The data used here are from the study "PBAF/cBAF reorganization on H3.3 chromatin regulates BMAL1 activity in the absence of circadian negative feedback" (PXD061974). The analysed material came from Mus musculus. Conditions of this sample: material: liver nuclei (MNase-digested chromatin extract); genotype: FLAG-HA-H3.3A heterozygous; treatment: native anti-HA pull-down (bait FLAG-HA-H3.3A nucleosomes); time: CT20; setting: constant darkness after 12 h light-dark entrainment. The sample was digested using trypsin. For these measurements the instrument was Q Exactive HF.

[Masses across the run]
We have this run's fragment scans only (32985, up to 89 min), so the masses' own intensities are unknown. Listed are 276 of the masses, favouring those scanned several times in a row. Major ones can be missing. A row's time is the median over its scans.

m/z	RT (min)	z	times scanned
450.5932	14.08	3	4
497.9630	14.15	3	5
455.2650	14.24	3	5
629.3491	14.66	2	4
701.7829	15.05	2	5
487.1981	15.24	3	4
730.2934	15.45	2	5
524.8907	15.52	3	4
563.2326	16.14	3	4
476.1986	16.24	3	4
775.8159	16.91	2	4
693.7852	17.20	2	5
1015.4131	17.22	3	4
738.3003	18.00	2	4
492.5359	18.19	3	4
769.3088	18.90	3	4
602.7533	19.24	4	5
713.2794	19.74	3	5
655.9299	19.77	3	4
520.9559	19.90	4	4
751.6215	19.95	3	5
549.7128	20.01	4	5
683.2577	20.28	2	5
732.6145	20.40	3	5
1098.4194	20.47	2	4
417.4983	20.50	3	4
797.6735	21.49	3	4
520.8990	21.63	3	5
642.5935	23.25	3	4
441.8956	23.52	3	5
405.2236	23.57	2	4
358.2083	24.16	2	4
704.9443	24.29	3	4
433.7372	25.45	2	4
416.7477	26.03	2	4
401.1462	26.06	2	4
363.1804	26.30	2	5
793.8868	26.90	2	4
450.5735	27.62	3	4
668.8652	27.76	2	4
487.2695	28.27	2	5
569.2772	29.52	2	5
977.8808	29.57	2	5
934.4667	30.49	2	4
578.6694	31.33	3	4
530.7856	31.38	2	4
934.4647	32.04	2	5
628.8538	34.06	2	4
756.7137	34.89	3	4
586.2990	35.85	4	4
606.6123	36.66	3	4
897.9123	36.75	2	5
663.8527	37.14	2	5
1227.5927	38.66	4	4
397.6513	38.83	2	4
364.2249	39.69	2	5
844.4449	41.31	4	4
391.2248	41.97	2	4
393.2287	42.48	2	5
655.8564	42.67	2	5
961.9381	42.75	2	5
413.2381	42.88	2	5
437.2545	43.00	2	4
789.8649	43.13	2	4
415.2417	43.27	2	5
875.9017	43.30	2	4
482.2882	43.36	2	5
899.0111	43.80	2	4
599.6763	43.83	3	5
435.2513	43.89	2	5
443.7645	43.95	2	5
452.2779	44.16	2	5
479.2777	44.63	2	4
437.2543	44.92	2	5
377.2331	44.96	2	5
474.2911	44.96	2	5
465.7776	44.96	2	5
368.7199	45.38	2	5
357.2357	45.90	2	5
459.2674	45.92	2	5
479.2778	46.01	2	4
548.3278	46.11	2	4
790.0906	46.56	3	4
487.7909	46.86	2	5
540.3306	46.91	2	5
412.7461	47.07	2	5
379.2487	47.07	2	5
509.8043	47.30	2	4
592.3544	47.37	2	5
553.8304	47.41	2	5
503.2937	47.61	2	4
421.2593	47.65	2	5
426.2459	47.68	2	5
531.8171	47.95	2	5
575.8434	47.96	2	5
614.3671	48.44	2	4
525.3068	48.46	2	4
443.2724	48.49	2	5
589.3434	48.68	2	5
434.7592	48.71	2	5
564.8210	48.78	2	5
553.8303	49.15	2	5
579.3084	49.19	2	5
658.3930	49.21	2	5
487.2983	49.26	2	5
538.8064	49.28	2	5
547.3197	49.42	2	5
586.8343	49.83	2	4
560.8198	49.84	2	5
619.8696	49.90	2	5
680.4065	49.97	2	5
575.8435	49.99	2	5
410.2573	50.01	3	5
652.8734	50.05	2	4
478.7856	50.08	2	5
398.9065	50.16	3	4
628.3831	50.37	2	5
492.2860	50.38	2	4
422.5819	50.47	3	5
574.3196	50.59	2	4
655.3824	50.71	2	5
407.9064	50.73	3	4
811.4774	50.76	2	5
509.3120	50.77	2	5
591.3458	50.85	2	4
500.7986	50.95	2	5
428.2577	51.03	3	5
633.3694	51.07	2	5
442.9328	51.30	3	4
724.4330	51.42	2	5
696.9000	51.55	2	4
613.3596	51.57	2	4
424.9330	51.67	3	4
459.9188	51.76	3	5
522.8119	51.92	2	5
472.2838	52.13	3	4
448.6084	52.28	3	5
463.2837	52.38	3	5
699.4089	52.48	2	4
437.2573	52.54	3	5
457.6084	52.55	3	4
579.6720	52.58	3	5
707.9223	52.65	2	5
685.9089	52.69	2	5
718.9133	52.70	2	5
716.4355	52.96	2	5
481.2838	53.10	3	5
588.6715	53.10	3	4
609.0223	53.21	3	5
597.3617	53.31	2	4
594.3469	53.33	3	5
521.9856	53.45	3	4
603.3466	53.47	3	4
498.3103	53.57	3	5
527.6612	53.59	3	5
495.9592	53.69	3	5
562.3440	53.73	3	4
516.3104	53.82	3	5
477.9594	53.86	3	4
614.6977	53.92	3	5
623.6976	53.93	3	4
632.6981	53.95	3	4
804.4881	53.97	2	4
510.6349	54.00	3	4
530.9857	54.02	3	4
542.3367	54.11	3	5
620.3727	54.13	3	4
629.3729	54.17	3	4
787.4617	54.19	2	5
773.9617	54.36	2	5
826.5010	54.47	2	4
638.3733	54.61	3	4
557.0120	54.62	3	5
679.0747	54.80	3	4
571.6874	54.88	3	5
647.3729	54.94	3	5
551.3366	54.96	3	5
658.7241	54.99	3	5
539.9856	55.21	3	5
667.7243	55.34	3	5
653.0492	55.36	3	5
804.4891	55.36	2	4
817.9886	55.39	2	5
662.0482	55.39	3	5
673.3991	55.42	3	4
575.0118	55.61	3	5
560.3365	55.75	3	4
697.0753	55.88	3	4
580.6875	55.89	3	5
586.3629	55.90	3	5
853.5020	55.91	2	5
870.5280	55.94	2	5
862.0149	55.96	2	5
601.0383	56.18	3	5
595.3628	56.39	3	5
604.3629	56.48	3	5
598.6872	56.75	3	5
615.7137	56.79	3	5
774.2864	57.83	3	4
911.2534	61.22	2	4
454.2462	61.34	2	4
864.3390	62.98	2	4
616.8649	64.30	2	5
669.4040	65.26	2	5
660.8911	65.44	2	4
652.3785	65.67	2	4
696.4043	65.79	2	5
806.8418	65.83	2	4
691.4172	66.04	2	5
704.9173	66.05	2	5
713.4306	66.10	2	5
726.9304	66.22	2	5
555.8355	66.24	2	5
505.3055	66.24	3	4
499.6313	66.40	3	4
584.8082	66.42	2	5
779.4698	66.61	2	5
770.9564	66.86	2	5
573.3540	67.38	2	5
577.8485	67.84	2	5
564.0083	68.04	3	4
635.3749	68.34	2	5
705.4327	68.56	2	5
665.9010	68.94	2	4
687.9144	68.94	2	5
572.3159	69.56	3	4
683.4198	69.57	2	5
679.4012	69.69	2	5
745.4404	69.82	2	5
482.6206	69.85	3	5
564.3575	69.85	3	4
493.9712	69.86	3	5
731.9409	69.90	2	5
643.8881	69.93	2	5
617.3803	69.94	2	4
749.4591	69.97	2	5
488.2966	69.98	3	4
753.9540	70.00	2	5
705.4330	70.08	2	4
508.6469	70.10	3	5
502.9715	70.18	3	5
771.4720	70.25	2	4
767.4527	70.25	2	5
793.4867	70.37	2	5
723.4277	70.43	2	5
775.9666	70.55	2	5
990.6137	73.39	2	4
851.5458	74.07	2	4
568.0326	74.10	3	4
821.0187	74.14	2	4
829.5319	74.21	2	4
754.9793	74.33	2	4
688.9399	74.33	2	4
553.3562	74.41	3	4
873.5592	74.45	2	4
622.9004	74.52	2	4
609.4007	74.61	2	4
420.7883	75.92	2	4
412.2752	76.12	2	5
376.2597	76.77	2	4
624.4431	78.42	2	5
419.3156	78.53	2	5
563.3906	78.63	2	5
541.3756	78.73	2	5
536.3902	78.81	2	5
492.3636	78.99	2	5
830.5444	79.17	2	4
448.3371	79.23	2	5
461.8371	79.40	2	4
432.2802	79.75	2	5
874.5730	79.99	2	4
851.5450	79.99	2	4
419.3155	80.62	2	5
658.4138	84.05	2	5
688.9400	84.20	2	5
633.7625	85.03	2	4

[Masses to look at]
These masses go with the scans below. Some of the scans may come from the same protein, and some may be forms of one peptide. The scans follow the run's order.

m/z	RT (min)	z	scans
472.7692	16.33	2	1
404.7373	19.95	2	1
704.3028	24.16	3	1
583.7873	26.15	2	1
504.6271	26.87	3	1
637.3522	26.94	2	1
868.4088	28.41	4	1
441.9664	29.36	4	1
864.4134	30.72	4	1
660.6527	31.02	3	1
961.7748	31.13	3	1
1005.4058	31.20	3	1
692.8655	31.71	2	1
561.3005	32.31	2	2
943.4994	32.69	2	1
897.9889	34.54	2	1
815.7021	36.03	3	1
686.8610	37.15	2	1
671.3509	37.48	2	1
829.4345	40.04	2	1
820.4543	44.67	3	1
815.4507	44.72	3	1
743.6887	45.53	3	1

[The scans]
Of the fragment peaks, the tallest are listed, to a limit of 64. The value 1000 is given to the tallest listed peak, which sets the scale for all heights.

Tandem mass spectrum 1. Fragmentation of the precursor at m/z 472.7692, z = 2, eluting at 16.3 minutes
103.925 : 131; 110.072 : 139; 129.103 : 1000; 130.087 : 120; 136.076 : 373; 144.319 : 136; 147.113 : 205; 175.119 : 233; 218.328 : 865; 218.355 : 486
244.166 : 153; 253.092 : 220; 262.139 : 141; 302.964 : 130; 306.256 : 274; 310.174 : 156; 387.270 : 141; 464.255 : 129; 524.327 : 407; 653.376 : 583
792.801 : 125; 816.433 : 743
Best hit: KYEHVIR
Match confidence: very high, 99%
Source protein: Snf2-related CREBBP activator protein (Srcap, A0A087WQ44)
Ions assigned: y6 816.433, y5 653.376, y4 524.327, imm. Y 136.076, y1 175.119, y3 387.270, imm. H 110.072, parent-NH3 2+ 464.255

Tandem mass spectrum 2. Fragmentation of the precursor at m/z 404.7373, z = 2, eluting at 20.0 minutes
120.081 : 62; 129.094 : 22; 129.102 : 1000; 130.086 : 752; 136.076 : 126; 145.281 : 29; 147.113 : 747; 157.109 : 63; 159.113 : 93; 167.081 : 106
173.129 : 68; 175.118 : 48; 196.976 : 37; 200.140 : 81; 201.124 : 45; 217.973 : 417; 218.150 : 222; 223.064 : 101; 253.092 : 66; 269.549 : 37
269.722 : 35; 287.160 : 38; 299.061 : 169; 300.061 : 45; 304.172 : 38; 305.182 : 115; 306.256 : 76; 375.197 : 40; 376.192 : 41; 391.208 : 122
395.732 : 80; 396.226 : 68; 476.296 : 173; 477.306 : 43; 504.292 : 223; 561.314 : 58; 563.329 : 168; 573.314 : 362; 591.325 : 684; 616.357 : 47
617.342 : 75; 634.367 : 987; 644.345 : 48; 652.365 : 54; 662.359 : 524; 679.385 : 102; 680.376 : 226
Best hit: RFSLSAK
Match confidence: very high, 99%
Source protein: Protein polybromo-1 (Pbrm1, Q8BSQ9)
Ions assigned: y1-H2O 129.102, a6 634.367, y1-NH3 130.086, y1 147.113, b5 591.325, b6 662.359, b5-H2O 573.314, b4 504.292, y2 218.150, a4 476.296, a5 563.329, b3 391.208, y3 305.182, y2-H2O 200.140, parent-H2O 2+ 395.732, parent-NH3 2+ 396.226, imm. F 120.081, y6 652.365, b6-H2O 644.345, y2-NH3 201.124, b5-H2O 2+ 287.160

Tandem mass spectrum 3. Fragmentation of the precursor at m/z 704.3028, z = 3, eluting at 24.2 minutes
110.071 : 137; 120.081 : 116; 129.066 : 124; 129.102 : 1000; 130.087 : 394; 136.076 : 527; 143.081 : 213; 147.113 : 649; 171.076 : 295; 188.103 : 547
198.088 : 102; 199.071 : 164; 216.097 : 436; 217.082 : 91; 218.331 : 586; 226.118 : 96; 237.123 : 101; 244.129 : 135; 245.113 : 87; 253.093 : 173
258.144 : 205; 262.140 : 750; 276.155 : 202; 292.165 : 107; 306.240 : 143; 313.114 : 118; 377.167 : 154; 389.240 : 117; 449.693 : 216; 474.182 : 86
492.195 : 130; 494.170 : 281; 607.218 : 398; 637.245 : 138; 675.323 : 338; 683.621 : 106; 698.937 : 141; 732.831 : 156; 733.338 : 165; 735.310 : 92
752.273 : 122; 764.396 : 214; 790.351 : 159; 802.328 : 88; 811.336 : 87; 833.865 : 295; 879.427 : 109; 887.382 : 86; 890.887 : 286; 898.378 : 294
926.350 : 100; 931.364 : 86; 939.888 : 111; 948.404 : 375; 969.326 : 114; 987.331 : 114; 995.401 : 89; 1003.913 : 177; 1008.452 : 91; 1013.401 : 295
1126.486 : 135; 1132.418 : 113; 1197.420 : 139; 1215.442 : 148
Best hit: NTDNSDDNRAEDNFNLEK
Match confidence: very high, 99%
Source protein: Protein polybromo-1 (Pbrm1, Q8BSQ9)
Ions assigned: y1-H2O 129.102, y1 147.113, a2 188.103, b2 216.097, y1-NH3 130.087, y16 2+ 948.404, y11 2+ 675.323, y14 2+ 833.865, y15 2+ 890.887, y6 764.396, y2-H2O 258.144, y2 276.155, y12 2+ isotope 733.338, b2-NH3 199.071, y13 2+ 790.351, y12 2+ 732.831, b11-NH3 1215.442, b3-H2O 313.114, y3 389.240, imm. F 120.081, y16-NH3 2+ 939.888, y7 879.427, b2-H2O 198.088, y8 1008.452

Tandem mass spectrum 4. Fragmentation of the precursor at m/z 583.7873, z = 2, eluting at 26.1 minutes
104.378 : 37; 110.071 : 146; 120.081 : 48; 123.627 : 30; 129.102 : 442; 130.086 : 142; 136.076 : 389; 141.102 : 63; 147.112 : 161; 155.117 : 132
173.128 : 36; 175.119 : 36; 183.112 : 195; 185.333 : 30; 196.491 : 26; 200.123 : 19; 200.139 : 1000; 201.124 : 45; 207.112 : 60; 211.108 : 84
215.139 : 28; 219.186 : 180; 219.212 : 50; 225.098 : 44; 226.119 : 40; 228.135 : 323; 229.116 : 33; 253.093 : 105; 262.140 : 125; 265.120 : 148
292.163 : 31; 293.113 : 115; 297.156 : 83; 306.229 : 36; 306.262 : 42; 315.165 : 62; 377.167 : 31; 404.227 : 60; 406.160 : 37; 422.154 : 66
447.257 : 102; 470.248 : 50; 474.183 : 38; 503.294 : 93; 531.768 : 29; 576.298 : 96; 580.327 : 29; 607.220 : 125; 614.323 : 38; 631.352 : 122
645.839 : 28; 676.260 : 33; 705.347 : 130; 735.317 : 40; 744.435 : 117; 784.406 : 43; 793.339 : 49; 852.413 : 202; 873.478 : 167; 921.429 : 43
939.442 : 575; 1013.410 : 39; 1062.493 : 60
Best hit: NLSFEESNVK
Match confidence: very high, 99%
Source protein: AT-rich interactive domain-containing protein 2 (Arid2, E9Q7E2)
Ions assigned: a2 200.139, y8 939.442, y1-H2O 129.102, b2 228.135, y7 852.413, int LS-H2O 183.112, y1 147.112, y1-NH3 130.086, y6 705.347, y4 447.257, y5 576.298, b2-NH3 211.108, b3-H2O 297.156, b3 315.165, imm. F 120.081, int LS 201.124, y8-H2O 921.429, int FEE 406.160, int LS-CO 173.128
Probable co-eluting peptide: YEELQVTAGR, 2+, precursor 583.30. Ions: y1 175.119, b2 293.113, y4 404.227, b3 422.154, y5 503.294, y6 631.352, y7 744.435, y8 873.478

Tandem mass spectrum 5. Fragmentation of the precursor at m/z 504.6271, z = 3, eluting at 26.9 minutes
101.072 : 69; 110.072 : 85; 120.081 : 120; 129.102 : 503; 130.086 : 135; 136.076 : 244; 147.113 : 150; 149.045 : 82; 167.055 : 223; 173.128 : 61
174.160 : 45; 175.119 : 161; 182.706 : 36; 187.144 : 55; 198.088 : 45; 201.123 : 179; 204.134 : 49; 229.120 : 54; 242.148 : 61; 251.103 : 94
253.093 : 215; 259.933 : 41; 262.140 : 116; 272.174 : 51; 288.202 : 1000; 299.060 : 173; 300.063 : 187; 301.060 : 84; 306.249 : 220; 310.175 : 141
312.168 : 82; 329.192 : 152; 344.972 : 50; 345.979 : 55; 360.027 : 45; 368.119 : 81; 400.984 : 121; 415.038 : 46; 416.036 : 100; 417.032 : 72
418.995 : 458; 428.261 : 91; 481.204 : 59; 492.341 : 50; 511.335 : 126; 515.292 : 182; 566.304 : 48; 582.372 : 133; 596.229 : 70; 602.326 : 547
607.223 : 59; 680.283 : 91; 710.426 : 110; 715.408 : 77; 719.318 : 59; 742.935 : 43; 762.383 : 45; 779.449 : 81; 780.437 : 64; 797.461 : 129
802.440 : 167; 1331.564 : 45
Best hit: LRLQAQSLSSVGPR
Match confidence: very high, 99%
Source protein: U4/U6.U5 tri-snRNP-associated protein 1 (Sart1, Q9Z315)
Ions assigned: y6 602.326, y5 515.292, y8 802.440, y1 175.119, y3 329.192, b5 582.372, b7 797.461, b4 511.335, b6 710.426, y4 428.261, y3-NH3 312.168, b7-H2O 779.449, y7 715.408, imm. Q 101.072, b7-NH3 780.437, y2 272.174

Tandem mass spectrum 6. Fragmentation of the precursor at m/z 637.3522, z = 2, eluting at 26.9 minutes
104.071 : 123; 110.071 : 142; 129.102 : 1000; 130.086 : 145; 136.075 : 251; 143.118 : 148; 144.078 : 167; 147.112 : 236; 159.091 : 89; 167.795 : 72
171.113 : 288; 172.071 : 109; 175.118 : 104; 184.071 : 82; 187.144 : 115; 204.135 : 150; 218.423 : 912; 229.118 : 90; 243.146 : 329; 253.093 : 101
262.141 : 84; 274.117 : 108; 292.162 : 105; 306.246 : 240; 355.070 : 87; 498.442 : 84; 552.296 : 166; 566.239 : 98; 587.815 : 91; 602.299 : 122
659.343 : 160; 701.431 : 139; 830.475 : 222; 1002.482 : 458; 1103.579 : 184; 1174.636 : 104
Best hit: VASWELRVEGK
Match confidence: very high, 99%
Source protein: SWI/SNF-related matrix-associated actin-dependent regulator of chromatin subfamily D member 2 (Smarcd2, Q99JR8)
Ions assigned: y1-H2O 129.102, b2 171.113, y1 147.112, y7 830.475, y9 1103.579, y9 2+ 552.296, y2 204.135, a2 143.118, y1-NH3 130.086, y6 701.431, y10 2+ 587.815, imm. W 159.091

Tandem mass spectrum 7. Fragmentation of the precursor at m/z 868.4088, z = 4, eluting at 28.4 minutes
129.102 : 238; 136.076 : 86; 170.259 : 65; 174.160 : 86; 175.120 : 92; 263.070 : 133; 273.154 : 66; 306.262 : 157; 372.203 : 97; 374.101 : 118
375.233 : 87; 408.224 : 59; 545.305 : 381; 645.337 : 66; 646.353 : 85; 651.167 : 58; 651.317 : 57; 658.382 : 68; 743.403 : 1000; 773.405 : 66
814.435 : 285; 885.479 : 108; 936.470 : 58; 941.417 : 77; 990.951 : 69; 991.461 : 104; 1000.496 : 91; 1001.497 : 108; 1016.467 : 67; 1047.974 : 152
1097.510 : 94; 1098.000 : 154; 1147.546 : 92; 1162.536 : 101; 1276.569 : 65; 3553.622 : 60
Best hit: KNHEEEM[Oxidation]LALRGQTGGDVNVEM[Oxidation]DAAPGVDLSR
Match confidence: high, 90%
Source protein: Keratin, type I cytoskeletal 16 (KRT16, P08779, Homo sapiens) (or a close relative), a common contaminant
Ions assigned: y7 743.403, y8 814.435, int M[Oxidation]D 263.070, y9 885.479, y10 isotope 1001.497, b18 2+ 991.461, b21 2+ 1162.536, y7 2+ 372.203, y1 175.120, y11 1147.546, y10 1000.496, y3 375.233, y6 646.353, y12 1276.569

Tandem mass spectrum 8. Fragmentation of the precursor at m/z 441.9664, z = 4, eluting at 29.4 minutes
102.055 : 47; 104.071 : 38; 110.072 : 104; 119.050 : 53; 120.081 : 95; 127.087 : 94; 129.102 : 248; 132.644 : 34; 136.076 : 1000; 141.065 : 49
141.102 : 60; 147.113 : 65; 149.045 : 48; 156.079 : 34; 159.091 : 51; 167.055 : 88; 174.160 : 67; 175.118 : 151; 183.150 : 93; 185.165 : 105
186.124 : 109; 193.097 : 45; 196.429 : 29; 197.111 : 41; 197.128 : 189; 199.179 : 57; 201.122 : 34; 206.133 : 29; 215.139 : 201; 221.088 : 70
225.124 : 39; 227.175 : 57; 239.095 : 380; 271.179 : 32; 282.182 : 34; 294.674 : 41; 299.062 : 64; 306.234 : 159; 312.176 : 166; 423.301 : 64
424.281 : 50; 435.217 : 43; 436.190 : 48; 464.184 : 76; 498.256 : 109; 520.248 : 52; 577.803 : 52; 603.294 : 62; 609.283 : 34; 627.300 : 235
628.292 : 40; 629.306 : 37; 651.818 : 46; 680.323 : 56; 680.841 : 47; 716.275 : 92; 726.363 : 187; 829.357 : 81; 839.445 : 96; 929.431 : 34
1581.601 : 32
Best hit: ELYGPDNHLVEWHR
Match confidence: very high, 99%
Source protein: SWI/SNF-related matrix-associated actin-dependent regulator of chromatin subfamily D member 2 (Smarcd2, Q99JR8)
Ions assigned: imm. Y 136.076, y4 627.300, a2 215.139, y5 726.363, y2 312.176, y1 175.118, y3 498.256, imm. H 110.072, y6 839.445, int PDNH 464.184, y9 2+ 603.294, y11 2+ 680.323, b9 2+ 520.248, imm. W 159.091, a1 102.055, y10 2+ 651.818, b2-H2O 225.124, y4-H2O 609.283

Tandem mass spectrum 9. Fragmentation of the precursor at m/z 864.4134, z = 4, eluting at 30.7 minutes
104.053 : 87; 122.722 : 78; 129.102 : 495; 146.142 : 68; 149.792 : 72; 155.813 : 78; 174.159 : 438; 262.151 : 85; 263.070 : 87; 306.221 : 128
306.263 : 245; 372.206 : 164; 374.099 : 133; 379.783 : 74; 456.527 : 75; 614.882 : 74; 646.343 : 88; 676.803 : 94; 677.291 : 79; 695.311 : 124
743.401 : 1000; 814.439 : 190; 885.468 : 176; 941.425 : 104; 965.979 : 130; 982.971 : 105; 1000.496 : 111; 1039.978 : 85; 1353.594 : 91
Best hit: KNHEEEMLALRGQTGGDVNVEM[Oxidation]DAAPGVDLSR
Match confidence: very low, 30%
Lower-ranked matches: KNHEEEM[Oxidation]LALRGQTGGDVNVEMDAAPGVDLSR - very low, 25%; something unlisted - low, 45%
Source protein: Keratin, type I cytoskeletal 16 (KRT16, P08779, Homo sapiens) (or a close relative), a common contaminant, if the peptide is right
Ions assigned (top candidate): y7 743.401, y8 814.439, y9 885.468, y7 2+ 372.206, y10 1000.496, y6 646.343, imm. M 104.053, y2 262.151

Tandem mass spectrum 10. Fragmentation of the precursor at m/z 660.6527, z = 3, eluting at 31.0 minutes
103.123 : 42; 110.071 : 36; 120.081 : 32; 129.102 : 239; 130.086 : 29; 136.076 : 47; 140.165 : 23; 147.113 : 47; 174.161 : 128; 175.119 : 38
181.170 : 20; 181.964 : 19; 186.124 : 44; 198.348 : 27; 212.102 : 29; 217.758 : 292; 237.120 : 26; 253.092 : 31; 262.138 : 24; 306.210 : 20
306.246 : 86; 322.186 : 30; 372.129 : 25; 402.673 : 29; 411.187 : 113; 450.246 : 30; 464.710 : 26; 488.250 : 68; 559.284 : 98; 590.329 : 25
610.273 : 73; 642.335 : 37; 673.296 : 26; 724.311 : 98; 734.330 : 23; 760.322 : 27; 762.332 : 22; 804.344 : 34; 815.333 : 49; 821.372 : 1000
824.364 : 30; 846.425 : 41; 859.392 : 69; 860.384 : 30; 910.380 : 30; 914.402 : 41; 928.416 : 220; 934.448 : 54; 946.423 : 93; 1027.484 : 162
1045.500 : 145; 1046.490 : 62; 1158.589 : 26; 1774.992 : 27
Best hit: IGYSHDSVSVIPNC[Carbamidomethyl]QFR isolated at M+1
Match confidence: very high, 99%
Source protein: Actin-related protein 6 (Actr6, Q9D864)
Ions assigned: y6 821.372, b9-H2O 928.416, b10-H2O 1027.484, b10 1045.500, y6 2+ 411.187, y5 724.311, b9 946.423, y4 610.273, b8 859.392, y7 934.448, imm. Y 136.076, y1 175.119, imm. H 110.071, y6-NH3 804.344, imm. F 120.081, int HD 253.092, y3 450.246, y2 322.186, y6-NH3 2+ 402.673, int PN 212.102, b7 760.322, b9-H2O 2+ 464.710, b6 673.296, b11 1158.589

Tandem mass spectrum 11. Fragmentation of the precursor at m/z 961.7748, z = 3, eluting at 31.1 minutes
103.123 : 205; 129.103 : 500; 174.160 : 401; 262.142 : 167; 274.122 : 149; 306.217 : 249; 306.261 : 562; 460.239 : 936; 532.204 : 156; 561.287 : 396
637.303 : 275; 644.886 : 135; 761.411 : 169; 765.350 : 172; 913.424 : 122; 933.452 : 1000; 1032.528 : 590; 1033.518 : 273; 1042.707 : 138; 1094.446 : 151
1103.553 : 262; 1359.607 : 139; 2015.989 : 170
Best hit: IC[Carbamidomethyl]EEETGSTSIQAADSTAVN[Deamidated]GSITPTDK
Match confidence: high, 85%
Lower-ranked matches: something unlisted - very low, 15%
Source protein: Cytokine-like nuclear factor N-PAC (Glyr1, Q922P9)
Ions assigned: y9 933.452, y4 460.239, y10 1032.528, y1-H2O 129.103, y5 561.287, y11 1103.553, y7 761.411, y2 262.142, b4 532.204, b10 1094.446, b2 274.122

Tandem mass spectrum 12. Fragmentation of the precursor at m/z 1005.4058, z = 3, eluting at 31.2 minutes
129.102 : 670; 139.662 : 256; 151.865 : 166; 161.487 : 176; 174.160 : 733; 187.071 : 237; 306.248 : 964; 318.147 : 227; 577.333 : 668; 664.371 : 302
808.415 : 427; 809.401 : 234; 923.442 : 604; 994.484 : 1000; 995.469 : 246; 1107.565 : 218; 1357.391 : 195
Best hit: GEADDEDDDEDGQDNQGTLADGSSPGYLK isolated at M+1
Match confidence: high, 85%
Lower-ranked matches: something unlisted - very low, 15%
Source protein: Protein polybromo-1 (Pbrm1, Q8BSQ9)
Ions assigned: y10 994.484, y1-H2O 129.102, y5 577.333, y9 923.442, y8 808.415, y6 664.371, b2 187.071, int PGY 318.147, y11 1107.565

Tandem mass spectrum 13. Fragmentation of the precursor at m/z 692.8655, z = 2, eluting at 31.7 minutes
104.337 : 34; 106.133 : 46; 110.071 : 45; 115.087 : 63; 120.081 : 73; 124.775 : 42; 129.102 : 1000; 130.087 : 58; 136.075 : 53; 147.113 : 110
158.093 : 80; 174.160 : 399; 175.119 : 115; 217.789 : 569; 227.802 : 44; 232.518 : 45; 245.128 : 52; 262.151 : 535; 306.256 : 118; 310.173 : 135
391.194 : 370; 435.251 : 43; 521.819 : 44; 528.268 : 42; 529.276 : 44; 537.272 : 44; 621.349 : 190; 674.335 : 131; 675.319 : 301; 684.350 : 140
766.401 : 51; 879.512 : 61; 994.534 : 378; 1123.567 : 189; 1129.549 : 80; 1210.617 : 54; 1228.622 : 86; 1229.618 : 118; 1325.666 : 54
Best hit: RVYSLFLDESR
Match confidence: very high, 99%
Source protein: RuvB-like 2 (Ruvbl2, Q9WTM5)
Ions assigned: y2 262.151, b8 994.534, y3 391.194, parent-NH3 2+ 684.350, y10 isotope 1229.618, y1 175.119, y10 1228.622, y9 1129.549, y1-NH3 158.093, imm. F 120.081, b7 879.512, b10 1210.617, imm. Y 136.075

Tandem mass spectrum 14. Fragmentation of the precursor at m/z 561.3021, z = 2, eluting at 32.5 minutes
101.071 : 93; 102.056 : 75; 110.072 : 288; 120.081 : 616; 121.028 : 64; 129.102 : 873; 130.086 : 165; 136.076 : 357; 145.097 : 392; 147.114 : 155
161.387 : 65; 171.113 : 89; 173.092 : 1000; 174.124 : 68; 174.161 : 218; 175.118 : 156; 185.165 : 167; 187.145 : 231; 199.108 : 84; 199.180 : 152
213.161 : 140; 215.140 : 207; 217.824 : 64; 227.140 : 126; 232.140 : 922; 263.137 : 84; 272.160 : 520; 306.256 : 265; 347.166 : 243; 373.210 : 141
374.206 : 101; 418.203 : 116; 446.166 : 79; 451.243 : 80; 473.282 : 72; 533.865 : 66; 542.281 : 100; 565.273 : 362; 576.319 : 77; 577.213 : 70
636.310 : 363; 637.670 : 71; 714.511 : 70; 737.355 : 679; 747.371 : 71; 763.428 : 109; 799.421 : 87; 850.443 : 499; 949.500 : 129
Best hit: TLGLTVNM[Oxidation]TR
Match confidence: moderate, 70%
Lower-ranked matches: something unlisted - very low, 30%
Source protein: Usp47 protein (Usp47, Q6PFY4), if the peptide is right
Ions assigned: y6 737.355, b3 272.160, y7 850.443, y5 636.310, a2 187.145, b2 215.140, y1 175.118

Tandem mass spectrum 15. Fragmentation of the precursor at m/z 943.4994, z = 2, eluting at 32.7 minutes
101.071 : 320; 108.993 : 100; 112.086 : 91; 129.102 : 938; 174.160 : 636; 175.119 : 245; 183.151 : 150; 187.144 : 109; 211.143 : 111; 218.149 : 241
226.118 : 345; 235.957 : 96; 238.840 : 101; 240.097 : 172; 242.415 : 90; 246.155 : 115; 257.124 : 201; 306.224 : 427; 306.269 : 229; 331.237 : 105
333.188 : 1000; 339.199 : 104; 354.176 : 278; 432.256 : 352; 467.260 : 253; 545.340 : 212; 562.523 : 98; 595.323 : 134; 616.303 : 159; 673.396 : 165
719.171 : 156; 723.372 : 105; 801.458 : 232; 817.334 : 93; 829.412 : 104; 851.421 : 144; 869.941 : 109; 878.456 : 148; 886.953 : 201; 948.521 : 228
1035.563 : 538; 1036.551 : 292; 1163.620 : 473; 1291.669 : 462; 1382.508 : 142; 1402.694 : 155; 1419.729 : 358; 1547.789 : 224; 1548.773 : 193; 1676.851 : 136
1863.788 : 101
Best hit: LPQQQQQSFQQLVSAR
Match confidence: very high, 99%
Source protein: Prospero homeobox protein 1 (Prox1, P48437)
Ions assigned: y3 333.188, y9 1035.563, y10 1163.620, y11 1291.669, y12 1419.729, y4 432.256, int PQ 226.118, imm. Q 101.071, int PQQ 354.176, b4 467.260, y1 175.119, y7 801.458, y8 948.521, y13 1547.789, y5 545.340, int QQ 257.124, y15 2+ 886.953, y6 673.396, y12-NH3 1402.694, a2 183.151, b5 595.323, y2 246.155, b2 211.143, b6 723.372, y14-H2O 2+ 829.412, b3 339.199, imm. R-NH3 112.086

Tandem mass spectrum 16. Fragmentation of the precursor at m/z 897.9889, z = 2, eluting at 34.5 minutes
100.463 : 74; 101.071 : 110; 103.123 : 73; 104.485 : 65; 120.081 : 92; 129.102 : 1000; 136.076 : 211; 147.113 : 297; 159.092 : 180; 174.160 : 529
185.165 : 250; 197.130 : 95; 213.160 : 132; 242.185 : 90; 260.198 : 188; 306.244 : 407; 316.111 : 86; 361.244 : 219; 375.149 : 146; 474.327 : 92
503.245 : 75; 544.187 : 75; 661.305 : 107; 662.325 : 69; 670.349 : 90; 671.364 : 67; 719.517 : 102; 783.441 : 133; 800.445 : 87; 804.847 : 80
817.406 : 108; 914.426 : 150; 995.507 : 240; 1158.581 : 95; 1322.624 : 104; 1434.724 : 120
Best hit: LPSRSELPDYYLTIK
Match confidence: very high, 99%
Source protein: Protein polybromo-1 (Pbrm1, Q8BSQ9)
Ions assigned: y1-H2O 129.102, y1 147.113, b9 995.507, y3 361.244, imm. Y 136.076, y2 260.198, b7 783.441, b12 1434.724, b10 1158.581, y4 474.327, b6 670.349, y2-H2O 242.185, y6 800.445

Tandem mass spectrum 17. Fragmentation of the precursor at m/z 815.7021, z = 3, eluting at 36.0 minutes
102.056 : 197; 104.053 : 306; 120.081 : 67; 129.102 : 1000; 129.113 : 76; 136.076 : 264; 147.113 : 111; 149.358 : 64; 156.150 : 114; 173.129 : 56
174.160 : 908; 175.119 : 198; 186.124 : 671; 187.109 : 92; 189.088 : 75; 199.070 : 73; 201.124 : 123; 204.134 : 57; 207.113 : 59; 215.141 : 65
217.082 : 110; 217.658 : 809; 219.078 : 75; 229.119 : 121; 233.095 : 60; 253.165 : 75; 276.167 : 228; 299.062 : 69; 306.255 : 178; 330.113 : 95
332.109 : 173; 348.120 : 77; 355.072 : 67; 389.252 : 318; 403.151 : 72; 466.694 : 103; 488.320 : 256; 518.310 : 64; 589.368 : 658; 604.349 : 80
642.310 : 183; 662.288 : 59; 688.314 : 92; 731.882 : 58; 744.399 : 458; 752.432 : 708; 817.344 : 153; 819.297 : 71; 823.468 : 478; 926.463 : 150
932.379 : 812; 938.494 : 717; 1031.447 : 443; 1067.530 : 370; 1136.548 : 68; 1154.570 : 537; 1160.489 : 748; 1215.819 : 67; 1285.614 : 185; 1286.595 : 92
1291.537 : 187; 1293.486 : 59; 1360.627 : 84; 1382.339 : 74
Best hit: IRC[Carbamidomethyl]EEEDVEMSEDAYTVLTR
Match confidence: very high, 99%
Source protein: RuvB-like 2 (Ruvbl2, Q9WTM5)
Ions assigned: b7 932.379, b9 1160.489, y8 938.494, y6 752.432, y3-H2O 2+ 186.124, y5 589.368, y10 1154.570, y7 823.468, b8 1031.447, y9 1067.530, y3 389.252, imm. M 104.053, imm. Y 136.076, y4 488.320, y2 276.167, y1 175.119, imm. E 102.056, b10 1291.537, y11 1285.614, int SED 332.109, int TV 201.124, int VE 229.119, int SE 217.082, b7 2+ 466.694, int EMS-H2O 330.113, b5 688.314, int EMS 348.120, imm. R 129.113, int MS 219.078, int SE-CO 189.088, b2-NH3 253.165, int SE-H2O 199.070, int LT 215.141, int TV-CO 173.129

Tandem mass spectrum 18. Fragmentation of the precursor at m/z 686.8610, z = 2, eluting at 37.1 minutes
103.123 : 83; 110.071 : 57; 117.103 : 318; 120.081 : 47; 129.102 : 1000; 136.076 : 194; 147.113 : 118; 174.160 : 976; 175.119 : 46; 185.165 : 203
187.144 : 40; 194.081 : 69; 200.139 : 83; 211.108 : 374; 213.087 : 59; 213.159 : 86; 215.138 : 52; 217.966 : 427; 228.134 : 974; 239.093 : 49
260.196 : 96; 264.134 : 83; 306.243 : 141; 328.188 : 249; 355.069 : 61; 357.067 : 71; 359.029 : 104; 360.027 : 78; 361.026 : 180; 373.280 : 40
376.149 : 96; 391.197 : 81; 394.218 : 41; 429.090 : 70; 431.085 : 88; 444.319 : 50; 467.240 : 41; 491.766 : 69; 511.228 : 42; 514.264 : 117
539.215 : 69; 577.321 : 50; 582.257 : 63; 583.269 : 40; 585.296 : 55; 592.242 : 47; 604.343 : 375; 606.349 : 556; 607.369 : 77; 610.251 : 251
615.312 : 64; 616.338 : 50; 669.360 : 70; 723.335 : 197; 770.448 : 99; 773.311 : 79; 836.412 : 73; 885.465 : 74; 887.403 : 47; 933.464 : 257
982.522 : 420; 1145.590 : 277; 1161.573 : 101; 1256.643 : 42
Best hit: VQYPDYYAIIK
Match confidence: very high, 99%
Source protein: Protein polybromo-1 (Pbrm1, Q8BSQ9)
Ions assigned: y1-H2O 129.102, b2 228.134, y8 982.522, b2-NH3 211.108, y9 1145.590, int PDYYA 610.251, int PDYYAI 723.335, imm. Y 136.076, y1 147.113, y6 770.448, int YPD 376.149, y2 260.196, a2 200.139, b3 391.197, y7 885.465, y8 2+ 491.766, int YPDY 539.215, y4 444.319, y3 373.280

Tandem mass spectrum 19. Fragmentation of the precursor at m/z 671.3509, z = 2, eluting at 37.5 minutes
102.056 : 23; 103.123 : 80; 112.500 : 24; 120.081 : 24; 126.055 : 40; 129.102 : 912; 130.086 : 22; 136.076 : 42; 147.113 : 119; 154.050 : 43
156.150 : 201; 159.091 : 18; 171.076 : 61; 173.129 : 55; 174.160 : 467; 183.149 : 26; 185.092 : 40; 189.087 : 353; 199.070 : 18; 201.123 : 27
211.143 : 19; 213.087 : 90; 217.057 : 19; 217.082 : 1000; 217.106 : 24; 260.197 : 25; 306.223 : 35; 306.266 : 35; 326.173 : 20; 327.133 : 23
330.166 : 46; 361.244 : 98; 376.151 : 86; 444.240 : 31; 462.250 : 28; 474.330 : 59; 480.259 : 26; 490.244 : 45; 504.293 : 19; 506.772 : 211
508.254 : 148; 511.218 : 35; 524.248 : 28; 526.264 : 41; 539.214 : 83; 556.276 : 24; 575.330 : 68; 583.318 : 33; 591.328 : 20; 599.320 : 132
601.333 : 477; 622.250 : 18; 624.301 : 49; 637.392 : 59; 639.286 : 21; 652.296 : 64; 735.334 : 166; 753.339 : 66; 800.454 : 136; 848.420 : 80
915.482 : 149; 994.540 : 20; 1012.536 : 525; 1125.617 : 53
Against scan 16, the neutral mass is about 453.28 Da lighter. The peaks in common include that scan's y1, y2, y3, y4 and y6. Moved by the same mass: scan 16's b7 to 330.166 (b3 here).
Best hit: SELPDYYLTIK
Match confidence: very high, 99%
Source protein: Protein polybromo-1 (Pbrm1, Q8BSQ9)
Ions assigned: b2 217.082, y1-H2O 129.102, y8 1012.536, a2 189.087, y8 2+ 506.772, y7 915.482, y6 800.454, y1 147.113, y3 361.244, int PD 213.087, int PDY 376.151, int PDYY 539.214, int PDYYL 652.296, y5 637.392, y4 474.330, y9 1125.617, b3 330.166, imm. Y 136.076, int PD-CO 185.092, int LP-CO 183.149, y2 260.197, int YY 327.133, imm. E 102.056, y1-NH3 130.086, int LPD 326.173, int LP 211.143, b2-H2O 199.070

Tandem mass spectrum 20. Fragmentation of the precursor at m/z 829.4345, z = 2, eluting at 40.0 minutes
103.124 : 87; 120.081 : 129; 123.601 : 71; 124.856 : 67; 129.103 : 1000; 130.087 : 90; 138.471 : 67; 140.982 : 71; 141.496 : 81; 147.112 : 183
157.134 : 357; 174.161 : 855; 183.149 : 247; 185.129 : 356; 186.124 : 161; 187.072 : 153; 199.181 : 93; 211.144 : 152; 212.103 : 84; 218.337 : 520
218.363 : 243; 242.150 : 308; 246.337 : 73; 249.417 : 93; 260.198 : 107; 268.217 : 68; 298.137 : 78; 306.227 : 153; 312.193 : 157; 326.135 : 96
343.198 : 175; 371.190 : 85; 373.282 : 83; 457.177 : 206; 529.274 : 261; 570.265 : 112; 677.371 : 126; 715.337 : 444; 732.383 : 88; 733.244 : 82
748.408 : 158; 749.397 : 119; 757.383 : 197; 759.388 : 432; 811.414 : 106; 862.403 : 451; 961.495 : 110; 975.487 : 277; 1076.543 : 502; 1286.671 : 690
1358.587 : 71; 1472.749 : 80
Best hit: unknown

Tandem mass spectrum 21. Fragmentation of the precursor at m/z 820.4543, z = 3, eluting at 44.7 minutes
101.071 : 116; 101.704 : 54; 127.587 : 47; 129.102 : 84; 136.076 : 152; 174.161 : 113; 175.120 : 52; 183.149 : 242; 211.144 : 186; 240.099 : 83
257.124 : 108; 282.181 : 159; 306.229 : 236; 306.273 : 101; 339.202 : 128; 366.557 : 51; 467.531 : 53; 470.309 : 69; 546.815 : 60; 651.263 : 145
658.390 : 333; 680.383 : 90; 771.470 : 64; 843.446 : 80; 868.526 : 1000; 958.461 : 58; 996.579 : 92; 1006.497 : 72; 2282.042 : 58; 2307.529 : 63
Best hit: ALPLPIQM[Oxidation]YYQQQPISTPVVR isolated at M+1
Match confidence: high, 85%
Lower-ranked matches: something unlisted - very low, 15%
Source protein: AT-rich interactive domain-containing protein 2 (Arid2, E9Q7E2)
Ions assigned: y8 868.526, y6 658.390, int LP-CO 183.149, int LP 211.144, b3 282.181, imm. Y 136.076, int PIQ 339.202, imm. Q 101.071, int QQ 257.124, y9 996.579, y4 470.309, y7 771.470, y1 175.120

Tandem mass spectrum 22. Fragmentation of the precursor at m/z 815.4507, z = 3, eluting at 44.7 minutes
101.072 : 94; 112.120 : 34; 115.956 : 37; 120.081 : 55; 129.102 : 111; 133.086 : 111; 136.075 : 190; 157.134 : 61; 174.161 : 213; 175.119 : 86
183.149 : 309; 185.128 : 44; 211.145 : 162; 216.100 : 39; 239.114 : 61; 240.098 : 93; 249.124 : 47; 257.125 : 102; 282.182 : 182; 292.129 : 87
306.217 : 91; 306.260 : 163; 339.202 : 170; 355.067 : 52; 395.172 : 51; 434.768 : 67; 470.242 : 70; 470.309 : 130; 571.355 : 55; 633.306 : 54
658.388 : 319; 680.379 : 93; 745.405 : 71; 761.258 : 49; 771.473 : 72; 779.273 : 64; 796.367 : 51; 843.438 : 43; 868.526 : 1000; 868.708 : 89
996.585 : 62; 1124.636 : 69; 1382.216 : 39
Best hit: ALPLPIQMYYQQQPISTPVVR isolated at M+2
Match confidence: very high, 98%
Source protein: AT-rich interactive domain-containing protein 2 (Arid2, E9Q7E2)
Ions assigned: y8 868.526, y6 658.388, int LP-CO 183.149, imm. Y 136.075, b3 282.182, int PIQ 339.202, int LP 211.145, y4 470.309, int QQ 257.125, imm. Q 101.072, int PLPIQM 680.379, int YQ 292.129, y1 175.119, y7 771.473, int PIQM 470.242, y10 1124.636, y8 2+ 434.768, y9 996.585, a2 157.134, y5 571.355, int PIQMY 633.306, int PIQMYY 796.367, b2 185.128

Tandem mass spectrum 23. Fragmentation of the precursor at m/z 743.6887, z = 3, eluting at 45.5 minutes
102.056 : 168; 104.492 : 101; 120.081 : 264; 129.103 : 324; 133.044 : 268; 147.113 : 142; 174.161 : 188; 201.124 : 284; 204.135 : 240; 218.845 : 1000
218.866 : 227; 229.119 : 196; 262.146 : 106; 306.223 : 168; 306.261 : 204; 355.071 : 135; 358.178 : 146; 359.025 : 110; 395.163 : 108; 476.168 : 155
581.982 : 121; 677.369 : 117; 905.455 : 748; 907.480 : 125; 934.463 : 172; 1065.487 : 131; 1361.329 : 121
Best hit: EVFLSNLEETC[Carbamidomethyl]PMSC[Carbamidomethyl]ILGK isolated at M+2
Match confidence: high, 90%
Source protein: Protein polybromo-1 (Pbrm1, Q8BSQ9)
Ions assigned: y8 905.455, y1-H2O 129.103, a2 201.124, imm. C(cam) 133.044, imm. F 120.081, y2 204.135, b2 229.119, a1 102.056, int C[Carbamidomethyl]PMS 476.168, b3-H2O 358.178, y1 147.113, y9 1065.487, y6 677.369

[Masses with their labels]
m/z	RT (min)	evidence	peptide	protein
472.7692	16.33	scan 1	KYEHVIR	Srcap
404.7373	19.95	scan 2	RFSLSAK	Pbrm1
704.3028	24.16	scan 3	NTDNSDDNRAEDNFNLEK	Pbrm1
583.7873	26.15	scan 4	NLSFEESNVK	Arid2
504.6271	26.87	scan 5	LRLQAQSLSSVGPR	Sart1
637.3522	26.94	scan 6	VASWELRVEGK	Smarcd2
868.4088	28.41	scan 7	KNHEEEM[Oxidation]LALRGQTGGDVNVEM[Oxidation]DAAPGVDLSR	KRT16 of Homo sapiens (or a close relative), a contaminant
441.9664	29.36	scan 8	ELYGPDNHLVEWHR	Smarcd2
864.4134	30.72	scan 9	KNHEEEMLALRGQTGGDVNVEM[Oxidation]DAAPGVDLSR (only a guess)	KRT16 of Homo sapiens (or a close relative), a contaminant, if the peptide is right
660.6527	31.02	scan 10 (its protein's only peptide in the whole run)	IGYSHDSVSVIPNC[Carbamidomethyl]QFR isolated at M+1	Actr6 (rests on one peptide)
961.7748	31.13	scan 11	IC[Carbamidomethyl]EEETGSTSIQAADSTAVN[Deamidated]GSITPTDK	Glyr1
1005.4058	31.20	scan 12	GEADDEDDDEDGQDNQGTLADGSSPGYLK isolated at M+1	Pbrm1
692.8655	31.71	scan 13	RVYSLFLDESR	Ruvbl2
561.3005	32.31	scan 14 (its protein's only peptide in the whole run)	TLGLTVNM[Oxidation]TR (uncertain)	Usp47, if the peptide is right (rests on one peptide)
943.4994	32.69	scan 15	LPQQQQQSFQQLVSAR	Prox1
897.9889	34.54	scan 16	LPSRSELPDYYLTIK	Pbrm1
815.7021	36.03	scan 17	IRC[Carbamidomethyl]EEEDVEMSEDAYTVLTR	Ruvbl2
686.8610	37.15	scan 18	VQYPDYYAIIK	Pbrm1
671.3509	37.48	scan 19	SELPDYYLTIK	Pbrm1
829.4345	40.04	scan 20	no label	-
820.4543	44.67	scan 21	ALPLPIQM[Oxidation]YYQQQPISTPVVR isolated at M+1	Arid2
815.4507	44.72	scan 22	ALPLPIQMYYQQQPISTPVVR isolated at M+2	Arid2
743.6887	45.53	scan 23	EVFLSNLEETC[Carbamidomethyl]PMSC[Carbamidomethyl]ILGK isolated at M+2	Pbrm1

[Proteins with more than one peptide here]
- Scans 2, 3, 12, 16, 18, 19 and 23: 7 peptides of Protein polybromo-1 (Pbrm1, Q8BSQ9). These scans cover residues 155-183, 215-225, 687-701, 1112-1129, 1214-1232 and 1276-1282 of its 1634 residues.
- Scans 4, 21 and 22: 2 peptides of AT-rich interactive domain-containing protein 2 (Arid2, E9Q7E2). These scans cover residues 295-304 and 603-623 of its 1828 residues.
- Scans 6 and 8: 2 peptides of SWI/SNF-related matrix-associated actin-dependent regulator of chromatin subfamily D member 2 (Smarcd2, Q99JR8). These scans cover residues 227-237 and 263-276 of its 531 residues.
- Scans 13 and 17: 2 peptides of RuvB-like 2 (Ruvbl2, Q9WTM5). These scans cover residues 373-392 and 428-438 of its 463 residues.